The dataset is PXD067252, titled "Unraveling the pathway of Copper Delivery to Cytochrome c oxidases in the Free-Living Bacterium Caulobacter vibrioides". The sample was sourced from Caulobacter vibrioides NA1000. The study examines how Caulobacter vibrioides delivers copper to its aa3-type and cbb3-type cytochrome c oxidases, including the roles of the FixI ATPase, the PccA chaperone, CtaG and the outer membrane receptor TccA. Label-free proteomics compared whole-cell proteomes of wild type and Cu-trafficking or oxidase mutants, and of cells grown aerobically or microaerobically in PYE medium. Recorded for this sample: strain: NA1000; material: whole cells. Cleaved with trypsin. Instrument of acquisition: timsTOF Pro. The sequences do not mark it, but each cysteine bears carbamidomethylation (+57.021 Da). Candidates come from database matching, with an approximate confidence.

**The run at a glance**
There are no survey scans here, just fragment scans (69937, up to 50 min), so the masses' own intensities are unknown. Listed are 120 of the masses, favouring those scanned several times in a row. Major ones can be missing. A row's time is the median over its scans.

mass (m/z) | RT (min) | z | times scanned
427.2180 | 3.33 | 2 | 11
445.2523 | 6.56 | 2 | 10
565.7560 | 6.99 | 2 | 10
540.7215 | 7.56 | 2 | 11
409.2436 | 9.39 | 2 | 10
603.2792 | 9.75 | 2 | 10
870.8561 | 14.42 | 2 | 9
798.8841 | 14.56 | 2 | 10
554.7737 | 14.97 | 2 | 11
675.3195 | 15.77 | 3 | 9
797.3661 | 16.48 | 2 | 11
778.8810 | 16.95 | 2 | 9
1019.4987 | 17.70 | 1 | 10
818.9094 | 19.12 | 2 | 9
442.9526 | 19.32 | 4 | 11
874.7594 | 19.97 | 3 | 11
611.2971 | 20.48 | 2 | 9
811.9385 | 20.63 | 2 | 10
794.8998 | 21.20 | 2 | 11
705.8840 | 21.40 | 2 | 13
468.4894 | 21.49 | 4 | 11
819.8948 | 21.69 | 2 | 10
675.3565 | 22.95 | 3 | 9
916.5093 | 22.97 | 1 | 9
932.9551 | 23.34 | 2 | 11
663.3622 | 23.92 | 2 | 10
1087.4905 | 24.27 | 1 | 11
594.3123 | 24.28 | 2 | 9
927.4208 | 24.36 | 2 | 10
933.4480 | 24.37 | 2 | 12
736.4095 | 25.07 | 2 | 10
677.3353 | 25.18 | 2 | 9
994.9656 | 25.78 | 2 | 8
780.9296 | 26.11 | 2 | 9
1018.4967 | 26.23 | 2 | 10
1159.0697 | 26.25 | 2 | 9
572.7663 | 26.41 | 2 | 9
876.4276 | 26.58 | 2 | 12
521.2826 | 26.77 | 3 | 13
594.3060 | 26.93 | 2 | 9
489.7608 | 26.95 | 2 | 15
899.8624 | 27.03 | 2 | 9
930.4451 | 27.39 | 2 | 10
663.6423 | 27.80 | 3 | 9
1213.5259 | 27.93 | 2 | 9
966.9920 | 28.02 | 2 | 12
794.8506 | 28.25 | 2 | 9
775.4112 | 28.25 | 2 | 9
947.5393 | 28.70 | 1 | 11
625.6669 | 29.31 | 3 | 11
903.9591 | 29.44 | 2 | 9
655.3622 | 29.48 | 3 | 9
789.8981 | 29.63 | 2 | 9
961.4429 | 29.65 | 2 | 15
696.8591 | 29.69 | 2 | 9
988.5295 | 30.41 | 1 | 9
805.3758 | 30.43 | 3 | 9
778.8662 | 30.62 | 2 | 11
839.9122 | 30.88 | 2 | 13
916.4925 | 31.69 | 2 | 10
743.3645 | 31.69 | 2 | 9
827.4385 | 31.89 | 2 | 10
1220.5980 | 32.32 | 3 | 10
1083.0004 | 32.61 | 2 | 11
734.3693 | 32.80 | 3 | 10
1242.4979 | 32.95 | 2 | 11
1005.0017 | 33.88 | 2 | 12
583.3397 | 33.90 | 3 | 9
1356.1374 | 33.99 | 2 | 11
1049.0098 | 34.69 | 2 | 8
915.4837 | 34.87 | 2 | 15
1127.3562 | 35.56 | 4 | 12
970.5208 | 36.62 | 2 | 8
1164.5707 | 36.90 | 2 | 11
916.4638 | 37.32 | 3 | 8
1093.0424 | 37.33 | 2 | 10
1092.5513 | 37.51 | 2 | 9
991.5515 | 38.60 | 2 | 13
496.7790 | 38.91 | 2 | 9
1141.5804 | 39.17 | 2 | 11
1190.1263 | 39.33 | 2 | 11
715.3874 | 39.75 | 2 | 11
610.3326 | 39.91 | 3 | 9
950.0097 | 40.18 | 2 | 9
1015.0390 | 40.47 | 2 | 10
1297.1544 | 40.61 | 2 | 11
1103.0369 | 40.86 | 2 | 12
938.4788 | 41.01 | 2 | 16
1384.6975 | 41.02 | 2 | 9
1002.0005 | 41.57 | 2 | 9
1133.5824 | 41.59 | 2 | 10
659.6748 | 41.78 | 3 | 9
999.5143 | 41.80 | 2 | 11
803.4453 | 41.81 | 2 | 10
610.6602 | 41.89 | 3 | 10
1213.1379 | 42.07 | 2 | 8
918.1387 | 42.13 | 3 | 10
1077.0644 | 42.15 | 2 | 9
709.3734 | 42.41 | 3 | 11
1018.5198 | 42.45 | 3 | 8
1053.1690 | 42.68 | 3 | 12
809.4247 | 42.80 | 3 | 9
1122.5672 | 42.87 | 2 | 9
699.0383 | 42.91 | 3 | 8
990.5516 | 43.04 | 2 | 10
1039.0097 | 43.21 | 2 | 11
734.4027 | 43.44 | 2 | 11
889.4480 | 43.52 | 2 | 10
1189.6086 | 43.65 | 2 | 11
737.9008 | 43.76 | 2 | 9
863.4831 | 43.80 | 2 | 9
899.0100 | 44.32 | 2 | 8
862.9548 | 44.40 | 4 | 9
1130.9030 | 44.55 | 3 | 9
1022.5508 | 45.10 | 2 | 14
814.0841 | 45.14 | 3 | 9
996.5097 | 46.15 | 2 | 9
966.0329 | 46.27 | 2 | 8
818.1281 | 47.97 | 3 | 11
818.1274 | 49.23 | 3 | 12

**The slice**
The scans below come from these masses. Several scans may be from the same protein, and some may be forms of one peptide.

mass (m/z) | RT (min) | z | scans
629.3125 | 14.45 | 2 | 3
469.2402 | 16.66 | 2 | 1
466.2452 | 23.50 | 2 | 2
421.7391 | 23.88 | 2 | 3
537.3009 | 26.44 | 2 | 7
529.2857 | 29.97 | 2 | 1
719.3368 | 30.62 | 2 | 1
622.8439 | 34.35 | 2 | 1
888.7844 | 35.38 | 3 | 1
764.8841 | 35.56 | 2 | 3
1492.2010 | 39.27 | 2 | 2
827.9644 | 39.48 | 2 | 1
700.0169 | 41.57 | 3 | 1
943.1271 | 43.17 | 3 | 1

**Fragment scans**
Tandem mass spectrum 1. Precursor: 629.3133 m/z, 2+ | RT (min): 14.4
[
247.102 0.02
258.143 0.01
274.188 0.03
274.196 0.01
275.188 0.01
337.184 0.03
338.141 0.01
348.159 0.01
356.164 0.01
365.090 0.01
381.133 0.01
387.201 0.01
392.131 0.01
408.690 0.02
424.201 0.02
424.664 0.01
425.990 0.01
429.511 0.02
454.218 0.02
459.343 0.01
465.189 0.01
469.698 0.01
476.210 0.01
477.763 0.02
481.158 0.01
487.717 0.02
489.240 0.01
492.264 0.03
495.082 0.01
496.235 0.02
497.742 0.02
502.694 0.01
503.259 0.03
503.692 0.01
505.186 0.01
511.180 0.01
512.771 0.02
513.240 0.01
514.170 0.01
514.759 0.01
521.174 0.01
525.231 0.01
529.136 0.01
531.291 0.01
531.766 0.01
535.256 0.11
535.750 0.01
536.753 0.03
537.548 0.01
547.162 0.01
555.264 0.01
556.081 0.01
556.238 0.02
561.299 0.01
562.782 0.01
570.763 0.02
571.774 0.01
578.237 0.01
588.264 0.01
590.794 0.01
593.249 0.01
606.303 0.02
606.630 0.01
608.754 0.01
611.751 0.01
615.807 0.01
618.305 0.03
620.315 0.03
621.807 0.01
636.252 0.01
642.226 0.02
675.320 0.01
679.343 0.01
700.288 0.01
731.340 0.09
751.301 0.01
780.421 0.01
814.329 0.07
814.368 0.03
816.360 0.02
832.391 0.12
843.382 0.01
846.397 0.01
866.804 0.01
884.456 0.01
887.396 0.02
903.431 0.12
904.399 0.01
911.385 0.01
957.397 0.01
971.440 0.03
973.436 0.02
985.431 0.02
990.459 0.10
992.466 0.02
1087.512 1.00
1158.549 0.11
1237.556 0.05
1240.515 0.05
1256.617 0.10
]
Peak assignments:
- 1087.512: y10
- 832.391: y7
- 903.431: y8
- 1158.549: y11
- 535.256: y10-H2O(2+)
- 990.459: y9
- 731.340: y6
- 503.259: y4
- 274.188: y2
- 337.184: b4-H2O
- 973.436: y9-NH3
- 535.750: y10-NH3(2+)
Match: VAPSATNNNDVR
Est. probability: 99%

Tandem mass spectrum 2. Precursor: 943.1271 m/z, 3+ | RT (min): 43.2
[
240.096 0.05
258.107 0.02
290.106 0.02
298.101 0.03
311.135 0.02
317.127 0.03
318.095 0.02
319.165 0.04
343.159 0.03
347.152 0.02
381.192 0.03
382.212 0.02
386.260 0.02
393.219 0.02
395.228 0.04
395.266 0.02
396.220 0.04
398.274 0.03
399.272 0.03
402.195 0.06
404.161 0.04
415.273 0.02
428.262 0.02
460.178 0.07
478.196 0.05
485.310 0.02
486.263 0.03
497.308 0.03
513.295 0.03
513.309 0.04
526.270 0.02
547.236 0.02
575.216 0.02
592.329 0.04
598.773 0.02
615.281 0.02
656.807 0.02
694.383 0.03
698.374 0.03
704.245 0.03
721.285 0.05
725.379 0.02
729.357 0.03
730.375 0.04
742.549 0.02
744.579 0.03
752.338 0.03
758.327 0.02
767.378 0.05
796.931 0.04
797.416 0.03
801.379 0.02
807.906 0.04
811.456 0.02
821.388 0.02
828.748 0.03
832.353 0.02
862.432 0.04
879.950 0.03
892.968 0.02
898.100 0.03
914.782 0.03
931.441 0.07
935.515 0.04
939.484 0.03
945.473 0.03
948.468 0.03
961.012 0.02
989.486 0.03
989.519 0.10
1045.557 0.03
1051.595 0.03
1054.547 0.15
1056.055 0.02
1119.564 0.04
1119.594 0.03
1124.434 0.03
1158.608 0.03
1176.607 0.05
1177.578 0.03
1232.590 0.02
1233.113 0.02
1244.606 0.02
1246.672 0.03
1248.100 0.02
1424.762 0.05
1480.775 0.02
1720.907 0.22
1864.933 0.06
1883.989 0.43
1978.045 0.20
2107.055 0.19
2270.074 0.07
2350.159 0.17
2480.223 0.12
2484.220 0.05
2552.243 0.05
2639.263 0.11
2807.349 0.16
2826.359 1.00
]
Peak assignments:
- 1720.907: y16
- 1978.045: y19
- 2107.055: y20
- 2350.159: y22
- 2639.263: y25
- 989.519: y19(2+)
- 460.178: b5-H2O
- 2552.243: y24
- 478.196: b5
- 721.285: b7
- 404.161: internal SAMN
- 796.931: y14(2+)
- 704.245: b7-NH3
- 317.127: internal AMN
- 575.216: b6-NH3
- 961.012: y18(2+)
- 347.152: b4
- 258.107: b3-H2O
- 1232.590: y23-NH3(2+)
Match: STSAMNEEGSLGAIVDLQAGRPFDFSK
Est. probability: 90%

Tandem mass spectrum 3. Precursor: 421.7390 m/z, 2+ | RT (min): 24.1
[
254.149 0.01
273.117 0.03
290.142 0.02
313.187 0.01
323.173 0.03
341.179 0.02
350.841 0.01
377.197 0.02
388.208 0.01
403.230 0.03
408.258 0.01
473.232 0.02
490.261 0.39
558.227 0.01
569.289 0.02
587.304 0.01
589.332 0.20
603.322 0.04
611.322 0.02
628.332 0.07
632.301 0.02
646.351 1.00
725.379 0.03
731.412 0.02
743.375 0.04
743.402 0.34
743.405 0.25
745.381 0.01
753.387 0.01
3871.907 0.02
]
Peak assignments:
- 646.351: y6
- 490.261: y4
- 743.405: y7
- 589.332: y5
- 628.332: y6-H2O
- 273.117: y2-NH3
- 403.230: y3
- 569.289: internal PGVSID
- 341.179: internal PGVS
- 473.232: y4-NH3
- 290.142: y2
- 254.149: b3
Match: VPGVSIDR
Est. probability: 99%

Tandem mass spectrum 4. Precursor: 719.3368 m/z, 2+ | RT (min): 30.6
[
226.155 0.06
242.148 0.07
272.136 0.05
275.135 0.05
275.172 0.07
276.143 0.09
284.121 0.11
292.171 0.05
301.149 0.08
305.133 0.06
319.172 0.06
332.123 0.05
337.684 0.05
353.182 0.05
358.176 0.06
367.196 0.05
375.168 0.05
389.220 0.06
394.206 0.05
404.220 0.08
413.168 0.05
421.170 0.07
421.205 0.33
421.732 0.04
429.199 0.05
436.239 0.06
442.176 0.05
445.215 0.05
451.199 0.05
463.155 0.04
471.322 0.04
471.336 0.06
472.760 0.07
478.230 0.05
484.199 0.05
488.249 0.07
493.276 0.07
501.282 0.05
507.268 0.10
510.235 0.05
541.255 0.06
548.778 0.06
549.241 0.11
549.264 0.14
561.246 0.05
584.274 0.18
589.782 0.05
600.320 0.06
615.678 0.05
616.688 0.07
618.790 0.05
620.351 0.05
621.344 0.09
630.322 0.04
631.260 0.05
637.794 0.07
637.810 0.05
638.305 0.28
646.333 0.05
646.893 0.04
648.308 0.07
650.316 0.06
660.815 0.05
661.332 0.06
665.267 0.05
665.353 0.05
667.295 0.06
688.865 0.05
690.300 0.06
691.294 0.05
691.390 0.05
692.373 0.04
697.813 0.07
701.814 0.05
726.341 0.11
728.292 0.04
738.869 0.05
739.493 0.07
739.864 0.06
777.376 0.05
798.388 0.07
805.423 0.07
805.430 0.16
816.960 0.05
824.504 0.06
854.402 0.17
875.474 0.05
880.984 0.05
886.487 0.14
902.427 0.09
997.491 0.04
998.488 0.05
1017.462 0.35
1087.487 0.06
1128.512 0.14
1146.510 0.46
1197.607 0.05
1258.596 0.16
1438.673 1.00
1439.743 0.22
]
Peak assignments:
- 1146.510: y9
- 1017.462: y8
- 421.205: b3
- 584.274: b4
- 854.402: y7
- 549.264: y4
- 1128.512: y9-H2O
- 650.316: y5
- 478.230: internal KEYG
- 637.810: y10(2+)
- 375.168: internal TSW
- 445.215: b7(2+)
- 275.135: b2-NH3
- 292.171: b2
Match: YKEYGFTSWEK
Est. probability: 99%

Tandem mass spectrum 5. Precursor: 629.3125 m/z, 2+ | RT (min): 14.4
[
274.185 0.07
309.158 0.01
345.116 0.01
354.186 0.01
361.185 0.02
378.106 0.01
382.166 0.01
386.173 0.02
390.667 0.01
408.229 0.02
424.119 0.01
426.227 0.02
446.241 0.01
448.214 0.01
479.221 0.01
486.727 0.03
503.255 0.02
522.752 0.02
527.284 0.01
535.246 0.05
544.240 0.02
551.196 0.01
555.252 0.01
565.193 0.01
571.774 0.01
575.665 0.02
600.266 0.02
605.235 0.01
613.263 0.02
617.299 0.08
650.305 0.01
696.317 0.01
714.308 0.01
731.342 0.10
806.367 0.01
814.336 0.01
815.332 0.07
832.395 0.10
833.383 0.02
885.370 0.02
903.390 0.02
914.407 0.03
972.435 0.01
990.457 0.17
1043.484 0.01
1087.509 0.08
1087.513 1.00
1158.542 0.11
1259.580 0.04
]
Same precursor as scan 1 and at about the same time. The peaks in common include that scan's y2, y4, y6, y7, y9, y10 and y11.
Peak assignments:
- 1087.513: y10
- 990.457: y9
- 1158.542: y11
- 832.395: y7
- 731.342: y6
- 617.299: y5
- 274.185: y2
- 535.246: y10-H2O(2+)
- 486.727: y9-H2O(2+)
- 426.227: b5
- 408.229: b5-H2O
- 600.266: y5-NH3
- 503.255: y4
- 714.308: y6-NH3
- 527.284: b6
- 972.435: y9-H2O
Match: VAPSATNNNDVR
Est. probability: 99%

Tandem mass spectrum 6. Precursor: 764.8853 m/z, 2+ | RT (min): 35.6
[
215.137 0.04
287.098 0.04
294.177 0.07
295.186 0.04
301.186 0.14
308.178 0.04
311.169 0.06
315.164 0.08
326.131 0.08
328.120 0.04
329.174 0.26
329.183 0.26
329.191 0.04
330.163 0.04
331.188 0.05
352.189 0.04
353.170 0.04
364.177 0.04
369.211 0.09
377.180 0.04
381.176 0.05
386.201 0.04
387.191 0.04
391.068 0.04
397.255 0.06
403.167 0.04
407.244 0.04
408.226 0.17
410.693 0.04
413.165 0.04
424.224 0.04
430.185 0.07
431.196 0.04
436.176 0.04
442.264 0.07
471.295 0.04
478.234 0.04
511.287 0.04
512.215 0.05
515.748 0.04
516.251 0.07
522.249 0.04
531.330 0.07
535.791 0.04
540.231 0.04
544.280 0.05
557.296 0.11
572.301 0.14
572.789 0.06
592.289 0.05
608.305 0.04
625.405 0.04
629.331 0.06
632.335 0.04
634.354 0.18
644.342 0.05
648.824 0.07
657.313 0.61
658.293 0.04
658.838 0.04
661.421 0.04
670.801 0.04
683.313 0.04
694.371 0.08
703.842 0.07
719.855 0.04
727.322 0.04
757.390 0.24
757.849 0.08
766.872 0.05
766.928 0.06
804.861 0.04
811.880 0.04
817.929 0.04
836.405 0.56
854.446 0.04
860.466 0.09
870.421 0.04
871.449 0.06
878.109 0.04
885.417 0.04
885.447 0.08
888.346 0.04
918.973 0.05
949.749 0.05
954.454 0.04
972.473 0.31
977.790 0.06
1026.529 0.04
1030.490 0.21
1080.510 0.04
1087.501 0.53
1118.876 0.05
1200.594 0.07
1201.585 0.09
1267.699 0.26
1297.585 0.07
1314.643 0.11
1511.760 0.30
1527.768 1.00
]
Peak assignments:
- 1087.501: y9
- 972.473: y8
- 329.183: b3
- 757.390: y6
- 408.226: y3
- 301.186: a3
- 1314.643: y11
- 557.296: b5
- 315.164: internal SQV
- 885.447: y7
- 1200.594: y10
- 294.177: y2
- 442.264: b4
- 1297.585: y11-NH3
- 648.824: y11-H2O(2+)
- 311.169: b3-H2O
- 871.449: b8
- 512.215: internal SYNF
- 592.289: y10-NH3(2+)
- 478.234: y8-NH3(2+)
- 215.137: b2
- 954.454: y8-H2O
Match: TLNIDSQVSYNFK
Est. probability: 99%

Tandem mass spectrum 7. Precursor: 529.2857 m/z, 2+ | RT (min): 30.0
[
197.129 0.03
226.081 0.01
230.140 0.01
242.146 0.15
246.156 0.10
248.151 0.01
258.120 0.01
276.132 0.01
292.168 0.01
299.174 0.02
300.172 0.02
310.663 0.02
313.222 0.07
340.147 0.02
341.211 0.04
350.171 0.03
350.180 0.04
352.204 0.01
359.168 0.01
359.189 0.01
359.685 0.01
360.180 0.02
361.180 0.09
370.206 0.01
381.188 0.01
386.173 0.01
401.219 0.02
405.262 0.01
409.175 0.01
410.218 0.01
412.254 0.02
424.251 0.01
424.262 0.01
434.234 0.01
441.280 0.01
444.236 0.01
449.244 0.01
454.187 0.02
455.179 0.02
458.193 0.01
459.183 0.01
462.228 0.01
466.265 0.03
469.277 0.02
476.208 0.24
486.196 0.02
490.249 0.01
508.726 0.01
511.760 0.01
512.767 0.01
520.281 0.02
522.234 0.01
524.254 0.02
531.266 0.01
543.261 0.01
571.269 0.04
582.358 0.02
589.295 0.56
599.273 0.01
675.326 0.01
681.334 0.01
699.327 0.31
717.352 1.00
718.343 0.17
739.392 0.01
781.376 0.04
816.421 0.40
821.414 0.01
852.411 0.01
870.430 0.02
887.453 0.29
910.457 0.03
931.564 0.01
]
Peak assignments:
- 717.352: y6
- 589.295: y5
- 816.421: y7
- 887.453: y8
- 476.208: y4
- 242.146: b3
- 246.156: y2
- 361.180: y3
- 350.171: y6-H2O(2+)
- 870.430: y8-NH3
- 582.358: b6
- 469.277: b5
- 412.254: internal LAVQ
- 520.281: precursor-H2O(2+)
- 458.193: y4-H2O
- 441.280: a5
- 459.183: y4-NH3
- 444.236: y8(2+)
Match: GLAVQLDDAR
Est. probability: 99%

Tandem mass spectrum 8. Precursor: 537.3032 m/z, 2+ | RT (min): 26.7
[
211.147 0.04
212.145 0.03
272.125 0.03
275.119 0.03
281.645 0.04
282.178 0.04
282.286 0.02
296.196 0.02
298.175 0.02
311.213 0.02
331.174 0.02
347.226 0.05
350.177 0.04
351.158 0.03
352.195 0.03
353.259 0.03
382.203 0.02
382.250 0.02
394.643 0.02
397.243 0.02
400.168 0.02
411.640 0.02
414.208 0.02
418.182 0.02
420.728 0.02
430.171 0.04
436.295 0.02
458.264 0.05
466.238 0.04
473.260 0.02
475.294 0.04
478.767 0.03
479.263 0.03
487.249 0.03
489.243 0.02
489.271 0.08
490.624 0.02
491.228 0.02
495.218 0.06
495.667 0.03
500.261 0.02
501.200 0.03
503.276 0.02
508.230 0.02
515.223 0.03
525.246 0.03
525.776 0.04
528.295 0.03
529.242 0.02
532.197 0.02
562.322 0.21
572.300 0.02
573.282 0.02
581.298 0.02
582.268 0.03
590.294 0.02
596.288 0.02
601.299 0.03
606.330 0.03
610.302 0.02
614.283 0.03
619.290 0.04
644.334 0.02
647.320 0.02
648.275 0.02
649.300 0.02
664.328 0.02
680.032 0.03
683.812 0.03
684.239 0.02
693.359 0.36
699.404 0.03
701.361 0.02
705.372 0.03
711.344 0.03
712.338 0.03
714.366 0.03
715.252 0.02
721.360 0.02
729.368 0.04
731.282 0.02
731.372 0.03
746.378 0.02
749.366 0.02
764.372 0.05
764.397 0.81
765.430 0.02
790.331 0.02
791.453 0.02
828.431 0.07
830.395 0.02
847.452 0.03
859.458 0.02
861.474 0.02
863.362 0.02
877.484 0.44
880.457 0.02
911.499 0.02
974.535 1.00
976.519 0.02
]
Peak assignments:
- 974.535: y9
- 764.397: y7
- 877.484: y8
- 693.359: y6
- 562.322: y5
- 828.431: b8
- 347.226: y3
- 458.264: y4-NH3
- 475.294: y4
- 528.295: precursor-H2O(2+)
- 478.767: y9-H2O(2+)
- 479.263: y9-NH3(2+)
- 746.378: y7-H2O
Match: VPIAMSQTVK
Est. probability: 99%

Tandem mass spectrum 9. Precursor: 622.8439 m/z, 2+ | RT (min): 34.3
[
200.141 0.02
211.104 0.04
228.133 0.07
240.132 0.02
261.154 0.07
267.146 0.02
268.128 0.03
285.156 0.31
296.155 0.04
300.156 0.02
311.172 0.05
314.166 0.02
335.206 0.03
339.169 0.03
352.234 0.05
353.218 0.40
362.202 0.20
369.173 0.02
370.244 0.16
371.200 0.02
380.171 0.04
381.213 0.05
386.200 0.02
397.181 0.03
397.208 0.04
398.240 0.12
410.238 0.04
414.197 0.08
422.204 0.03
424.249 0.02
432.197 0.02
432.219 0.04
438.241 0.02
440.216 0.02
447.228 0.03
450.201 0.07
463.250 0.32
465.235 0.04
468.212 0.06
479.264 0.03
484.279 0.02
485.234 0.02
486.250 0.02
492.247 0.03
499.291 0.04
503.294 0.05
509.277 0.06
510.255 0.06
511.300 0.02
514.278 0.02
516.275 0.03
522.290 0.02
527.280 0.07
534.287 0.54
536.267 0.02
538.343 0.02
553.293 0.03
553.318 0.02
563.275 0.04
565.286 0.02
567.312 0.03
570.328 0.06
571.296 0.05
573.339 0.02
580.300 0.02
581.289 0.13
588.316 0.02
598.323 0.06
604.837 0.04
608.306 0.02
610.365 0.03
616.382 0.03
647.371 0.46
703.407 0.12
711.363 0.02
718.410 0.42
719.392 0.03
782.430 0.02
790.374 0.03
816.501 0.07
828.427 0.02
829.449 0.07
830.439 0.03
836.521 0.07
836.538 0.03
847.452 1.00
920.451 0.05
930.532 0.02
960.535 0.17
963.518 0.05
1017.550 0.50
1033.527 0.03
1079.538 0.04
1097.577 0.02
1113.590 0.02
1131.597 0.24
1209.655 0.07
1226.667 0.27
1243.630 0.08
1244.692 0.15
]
Peak assignments:
- 847.452: y9
- 534.287: y6
- 1017.550: y11
- 647.371: y7
- 718.410: y8
- 463.250: y5
- 285.156: b3
- 1131.597: y12
- 362.202: y4
- 960.535: y10
- 370.244: a4
- 581.289: b6-NH3
- 398.240: b4
- 414.197: internal NGLE
- 527.280: b5
- 829.449: y9-H2O
- 261.154: y3
- 228.133: b2
- 510.255: b5-NH3
- 509.277: y11(2+)
- 598.323: b6
- 381.213: b4-NH3
- 211.104: b2-NH3
- 516.275: y6-H2O
- 268.128: b3-NH3
- 300.156: internal GLE
- 267.146: b3-H2O
- 580.300: b6-H2O
- 1113.590: y12-H2O
- 782.430: b8
- 200.141: a2
Match: LNGLEALATTGGK
Est. probability: 99%

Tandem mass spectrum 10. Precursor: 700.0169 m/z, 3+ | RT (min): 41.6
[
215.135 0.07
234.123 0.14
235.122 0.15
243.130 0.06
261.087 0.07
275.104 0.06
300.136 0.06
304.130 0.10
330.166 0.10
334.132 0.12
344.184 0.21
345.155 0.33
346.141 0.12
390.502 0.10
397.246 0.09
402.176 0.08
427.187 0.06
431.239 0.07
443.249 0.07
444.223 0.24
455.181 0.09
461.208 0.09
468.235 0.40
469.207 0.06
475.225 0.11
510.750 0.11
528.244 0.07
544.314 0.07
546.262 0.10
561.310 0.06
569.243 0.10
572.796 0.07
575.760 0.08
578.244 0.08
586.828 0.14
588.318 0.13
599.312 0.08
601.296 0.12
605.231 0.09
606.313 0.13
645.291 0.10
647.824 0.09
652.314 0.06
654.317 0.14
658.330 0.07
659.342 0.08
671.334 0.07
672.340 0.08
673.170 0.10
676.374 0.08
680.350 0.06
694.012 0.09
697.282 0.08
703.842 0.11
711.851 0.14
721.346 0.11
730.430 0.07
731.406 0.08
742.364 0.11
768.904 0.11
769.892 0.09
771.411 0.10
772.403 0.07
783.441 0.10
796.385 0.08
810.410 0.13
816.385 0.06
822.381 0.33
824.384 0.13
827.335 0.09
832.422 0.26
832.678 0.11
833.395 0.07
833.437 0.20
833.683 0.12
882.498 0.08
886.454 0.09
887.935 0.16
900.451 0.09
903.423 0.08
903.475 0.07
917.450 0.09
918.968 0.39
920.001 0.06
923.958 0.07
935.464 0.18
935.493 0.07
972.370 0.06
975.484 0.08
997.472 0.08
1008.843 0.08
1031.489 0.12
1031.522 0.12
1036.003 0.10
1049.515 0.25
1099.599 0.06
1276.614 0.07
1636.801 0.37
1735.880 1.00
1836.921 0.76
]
Peak assignments:
- 1735.880: y15
- 1836.921: y16
- 468.235: y8(2+)
- 918.968: y16(2+)
- 1636.801: y14
- 345.155: b3-H2O
- 822.381: y7
- 1049.515: b9
- 444.223: b4-H2O
- 344.184: internal TLE
- 935.464: y8
- 711.851: y12(2+)
- 234.123: a2
- 810.410: y14-NH3(2+)
- 606.313: y5
- 346.141: b3-NH3
- 1031.489: y9-H2O
- 1031.522: b9-H2O
- 475.225: internal TLEM
- 721.346: y6
- 330.166: internal LTD
- 546.262: b5-NH3
- 694.012: precursor-H2O(3+)
- 917.450: y8-H2O
- 676.374: b6
- 659.342: b6-NH3
- 923.958: b16-H2O(2+)
- 1276.614: y11-NH3
- 443.249: internal VTLE
- 572.796: y10-H2O(2+)
Match: NFTVTLEMINLTDEKDSK
Est. probability: 99%

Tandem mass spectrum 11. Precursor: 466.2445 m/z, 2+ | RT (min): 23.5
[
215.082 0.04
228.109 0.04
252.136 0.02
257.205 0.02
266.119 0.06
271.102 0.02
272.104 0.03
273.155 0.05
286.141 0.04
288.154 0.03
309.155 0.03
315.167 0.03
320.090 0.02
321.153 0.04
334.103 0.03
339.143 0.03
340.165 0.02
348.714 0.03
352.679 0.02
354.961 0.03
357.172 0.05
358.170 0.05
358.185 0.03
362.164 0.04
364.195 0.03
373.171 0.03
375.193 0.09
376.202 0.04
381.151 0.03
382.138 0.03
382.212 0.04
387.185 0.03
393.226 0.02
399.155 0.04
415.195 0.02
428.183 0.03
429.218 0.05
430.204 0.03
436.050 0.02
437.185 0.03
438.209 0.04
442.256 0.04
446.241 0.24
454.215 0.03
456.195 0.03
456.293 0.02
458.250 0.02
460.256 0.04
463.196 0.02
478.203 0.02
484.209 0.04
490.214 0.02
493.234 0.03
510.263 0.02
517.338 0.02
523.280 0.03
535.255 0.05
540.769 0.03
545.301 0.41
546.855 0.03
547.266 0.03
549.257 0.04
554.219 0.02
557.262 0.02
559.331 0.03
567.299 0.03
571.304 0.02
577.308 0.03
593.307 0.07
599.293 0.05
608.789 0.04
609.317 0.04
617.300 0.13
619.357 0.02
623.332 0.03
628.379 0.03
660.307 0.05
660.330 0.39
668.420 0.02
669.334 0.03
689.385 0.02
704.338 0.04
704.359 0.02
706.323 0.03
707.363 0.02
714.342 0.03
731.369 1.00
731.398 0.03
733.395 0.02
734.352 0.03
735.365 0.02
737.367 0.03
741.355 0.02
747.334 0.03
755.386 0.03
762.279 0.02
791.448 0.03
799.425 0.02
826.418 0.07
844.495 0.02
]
Peak assignments:
- 731.369: y7
- 545.301: y5
- 660.330: y6
- 446.241: y4
- 375.193: y3
- 358.170: y3-NH3
- 273.155: y5(2+)
- 286.141: internal ADV
- 714.342: y7-NH3
- 387.185: b4
Match: SLADVAAER
Est. probability: 99%

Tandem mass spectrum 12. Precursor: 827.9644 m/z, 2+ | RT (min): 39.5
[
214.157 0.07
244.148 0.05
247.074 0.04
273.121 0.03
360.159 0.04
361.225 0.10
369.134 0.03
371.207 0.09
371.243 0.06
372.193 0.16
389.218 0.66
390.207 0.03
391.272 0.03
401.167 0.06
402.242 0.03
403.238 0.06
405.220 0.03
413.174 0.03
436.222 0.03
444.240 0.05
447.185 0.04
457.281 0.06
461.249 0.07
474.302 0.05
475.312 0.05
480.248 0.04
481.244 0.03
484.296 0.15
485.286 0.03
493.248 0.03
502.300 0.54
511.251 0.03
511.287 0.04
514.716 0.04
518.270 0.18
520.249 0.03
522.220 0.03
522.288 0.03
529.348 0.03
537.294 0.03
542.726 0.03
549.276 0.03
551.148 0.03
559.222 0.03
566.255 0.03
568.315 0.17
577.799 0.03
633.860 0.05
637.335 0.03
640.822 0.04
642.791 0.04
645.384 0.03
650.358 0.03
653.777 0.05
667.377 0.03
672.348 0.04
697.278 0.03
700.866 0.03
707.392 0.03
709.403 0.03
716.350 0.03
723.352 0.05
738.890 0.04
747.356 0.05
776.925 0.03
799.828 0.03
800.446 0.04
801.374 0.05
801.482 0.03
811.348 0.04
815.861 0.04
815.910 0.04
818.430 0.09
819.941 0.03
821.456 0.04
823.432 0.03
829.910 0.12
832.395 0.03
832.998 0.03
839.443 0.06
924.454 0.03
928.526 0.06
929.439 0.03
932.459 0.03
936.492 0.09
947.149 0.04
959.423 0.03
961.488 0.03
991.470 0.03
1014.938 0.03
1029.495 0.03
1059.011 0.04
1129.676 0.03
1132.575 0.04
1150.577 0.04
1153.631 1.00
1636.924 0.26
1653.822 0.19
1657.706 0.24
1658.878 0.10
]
Peak assignments:
- 1153.631: y11
- 389.218: b3
- 502.300: b4
- 518.270: y5
- 568.315: y11-H2O(2+)
- 372.193: b3-NH3
- 484.296: b4-H2O
- 361.225: a3
- 371.207: b3-H2O
- 461.249: y4
- 214.157: a2
- 928.526: y9
- 633.860: y12(2+)
- 709.403: b6-H2O
- 707.392: y13(2+)
Match: QIFIPQTPLVGSAQR
Est. probability: 90%

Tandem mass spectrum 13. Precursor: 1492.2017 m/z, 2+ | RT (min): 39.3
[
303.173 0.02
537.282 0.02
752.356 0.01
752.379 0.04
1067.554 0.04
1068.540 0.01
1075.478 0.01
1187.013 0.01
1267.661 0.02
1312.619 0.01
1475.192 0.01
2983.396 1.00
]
Peak assignments:
- 2983.396: precursor
- 752.379: y7
- 1067.554: y10
- 1267.661: y12
- 537.282: y4
- 303.173: y2
- 1068.540: y20-NH3(2+)
Match: TEQEATGNYSTGFTTQTVTTLGGTFSQR
Est. probability: 60%
Alternatives: something unlisted [40%]

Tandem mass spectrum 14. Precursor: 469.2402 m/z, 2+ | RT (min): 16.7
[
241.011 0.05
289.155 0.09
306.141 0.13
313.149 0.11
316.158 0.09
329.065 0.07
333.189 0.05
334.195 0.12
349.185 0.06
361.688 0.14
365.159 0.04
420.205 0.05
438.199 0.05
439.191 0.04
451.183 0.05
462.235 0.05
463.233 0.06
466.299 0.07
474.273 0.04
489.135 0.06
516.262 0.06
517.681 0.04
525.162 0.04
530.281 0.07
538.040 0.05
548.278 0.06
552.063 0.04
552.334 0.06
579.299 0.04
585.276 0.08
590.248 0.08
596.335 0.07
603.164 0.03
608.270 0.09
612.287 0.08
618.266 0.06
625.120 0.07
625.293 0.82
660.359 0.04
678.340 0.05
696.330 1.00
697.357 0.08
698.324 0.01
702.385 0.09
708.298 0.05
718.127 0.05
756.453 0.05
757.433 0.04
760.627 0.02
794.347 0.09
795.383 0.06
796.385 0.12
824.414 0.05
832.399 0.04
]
Peak assignments:
- 696.330: y6
- 625.293: y5
- 313.149: y5(2+)
- 608.270: y5-NH3
- 316.158: y3-NH3
- 333.189: y3
- 462.235: y4
- 451.183: internal YEAS
Match: AAVAYEASR
Est. probability: 99%

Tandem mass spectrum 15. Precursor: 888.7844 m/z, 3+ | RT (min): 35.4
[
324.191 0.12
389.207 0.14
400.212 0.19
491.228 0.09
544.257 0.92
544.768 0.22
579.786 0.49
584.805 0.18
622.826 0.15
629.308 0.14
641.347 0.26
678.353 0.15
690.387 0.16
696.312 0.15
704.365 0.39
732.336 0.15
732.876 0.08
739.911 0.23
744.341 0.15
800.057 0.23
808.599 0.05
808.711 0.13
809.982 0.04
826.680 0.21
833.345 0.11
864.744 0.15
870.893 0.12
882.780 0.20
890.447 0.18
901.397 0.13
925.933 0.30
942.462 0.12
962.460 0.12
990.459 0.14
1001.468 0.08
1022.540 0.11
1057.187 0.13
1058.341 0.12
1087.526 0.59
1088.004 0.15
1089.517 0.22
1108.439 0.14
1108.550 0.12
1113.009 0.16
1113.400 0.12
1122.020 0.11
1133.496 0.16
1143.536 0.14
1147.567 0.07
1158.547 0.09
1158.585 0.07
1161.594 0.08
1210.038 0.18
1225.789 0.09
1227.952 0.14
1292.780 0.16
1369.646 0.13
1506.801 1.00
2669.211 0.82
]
Against scan 1, the neutral mass is about 1406.72 Da heavier. Recurring here: that scan's y9, y10 and y11.
Peak assignments:
- 1506.801: b13
- 544.257: y10(2+)
- 1087.526: y10
- 579.786: y11(2+)
- 704.365: b12(2+)
- 882.780: precursor-H2O(3+)
- 890.447: b8
- 678.353: b6
- 389.207: y3
- 629.308: y12(2+)
- 990.459: y9
- 1158.547: y11
Match: ISASYRDPYLIQVAPSATNNNDVR
Est. probability: 90%

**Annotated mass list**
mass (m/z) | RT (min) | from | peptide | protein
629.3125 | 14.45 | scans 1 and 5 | VAPSATNNNDVR | TonB-dependent receptor (A0A0H3C3S0)
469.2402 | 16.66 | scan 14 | AAVAYEASR | Outer membrane protein oprM (A0A0H3CB93)
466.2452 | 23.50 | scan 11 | SLADVAAER | Outer membrane protein oprM (A0A0H3CB93)
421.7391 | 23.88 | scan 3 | VPGVSIDR | TonB-dependent receptor (A0A0H3C3S0)
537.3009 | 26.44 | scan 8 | VPIAMSQTVK | TonB-dependent receptor (A0A0H3C3S0)
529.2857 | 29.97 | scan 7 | GLAVQLDDAR | Outer membrane protein oprM (A0A0H3CB93)
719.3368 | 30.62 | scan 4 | YKEYGFTSWEK | TonB-dependent receptor (A0A0H3C3S0)
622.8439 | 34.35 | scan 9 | LNGLEALATTGGK | TonB-dependent receptor (A0A0H3C3S0)
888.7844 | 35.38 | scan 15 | ISASYRDPYLIQVAPSATNNNDVR | TonB-dependent receptor (A0A0H3C3S0)
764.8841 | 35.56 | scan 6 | TLNIDSQVSYNFK | TonB-dependent receptor (A0A0H3C3S0)
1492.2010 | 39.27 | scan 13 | TEQEATGNYSTGFTTQTVTTLGGTFSQR (uncertain) | TonB-dependent receptor (A0A0H3C3S0), if the peptide is right
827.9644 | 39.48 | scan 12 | QIFIPQTPLVGSAQR | Outer membrane protein oprM (A0A0H3CB93)
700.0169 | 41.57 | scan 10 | NFTVTLEMINLTDEKDSK | TonB-dependent receptor (A0A0H3C3S0)
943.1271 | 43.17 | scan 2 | STSAMNEEGSLGAIVDLQAGRPFDFSK | TonB-dependent receptor (A0A0H3C3S0)

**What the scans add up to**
- Scans 1, 2, 3, 4, 5, 6, 8, 9, 10 and 15: 9 peptides of TonB-dependent receptor (CCNA_00451, A0A0H3C3S0). These scans cover residues 93-100, 122-134, 164-190, 536-546, 699-708, 928-951 and 956-986 of its 1013 residues. Scan 13 may belong here too.
- Scans 7, 11, 12 and 14: 4 peptides of Outer membrane protein oprM (CCNA_03299, A0A0H3CB93). These scans cover residues 114-128, 205-214, 222-230 and 434-442 of its 503 residues.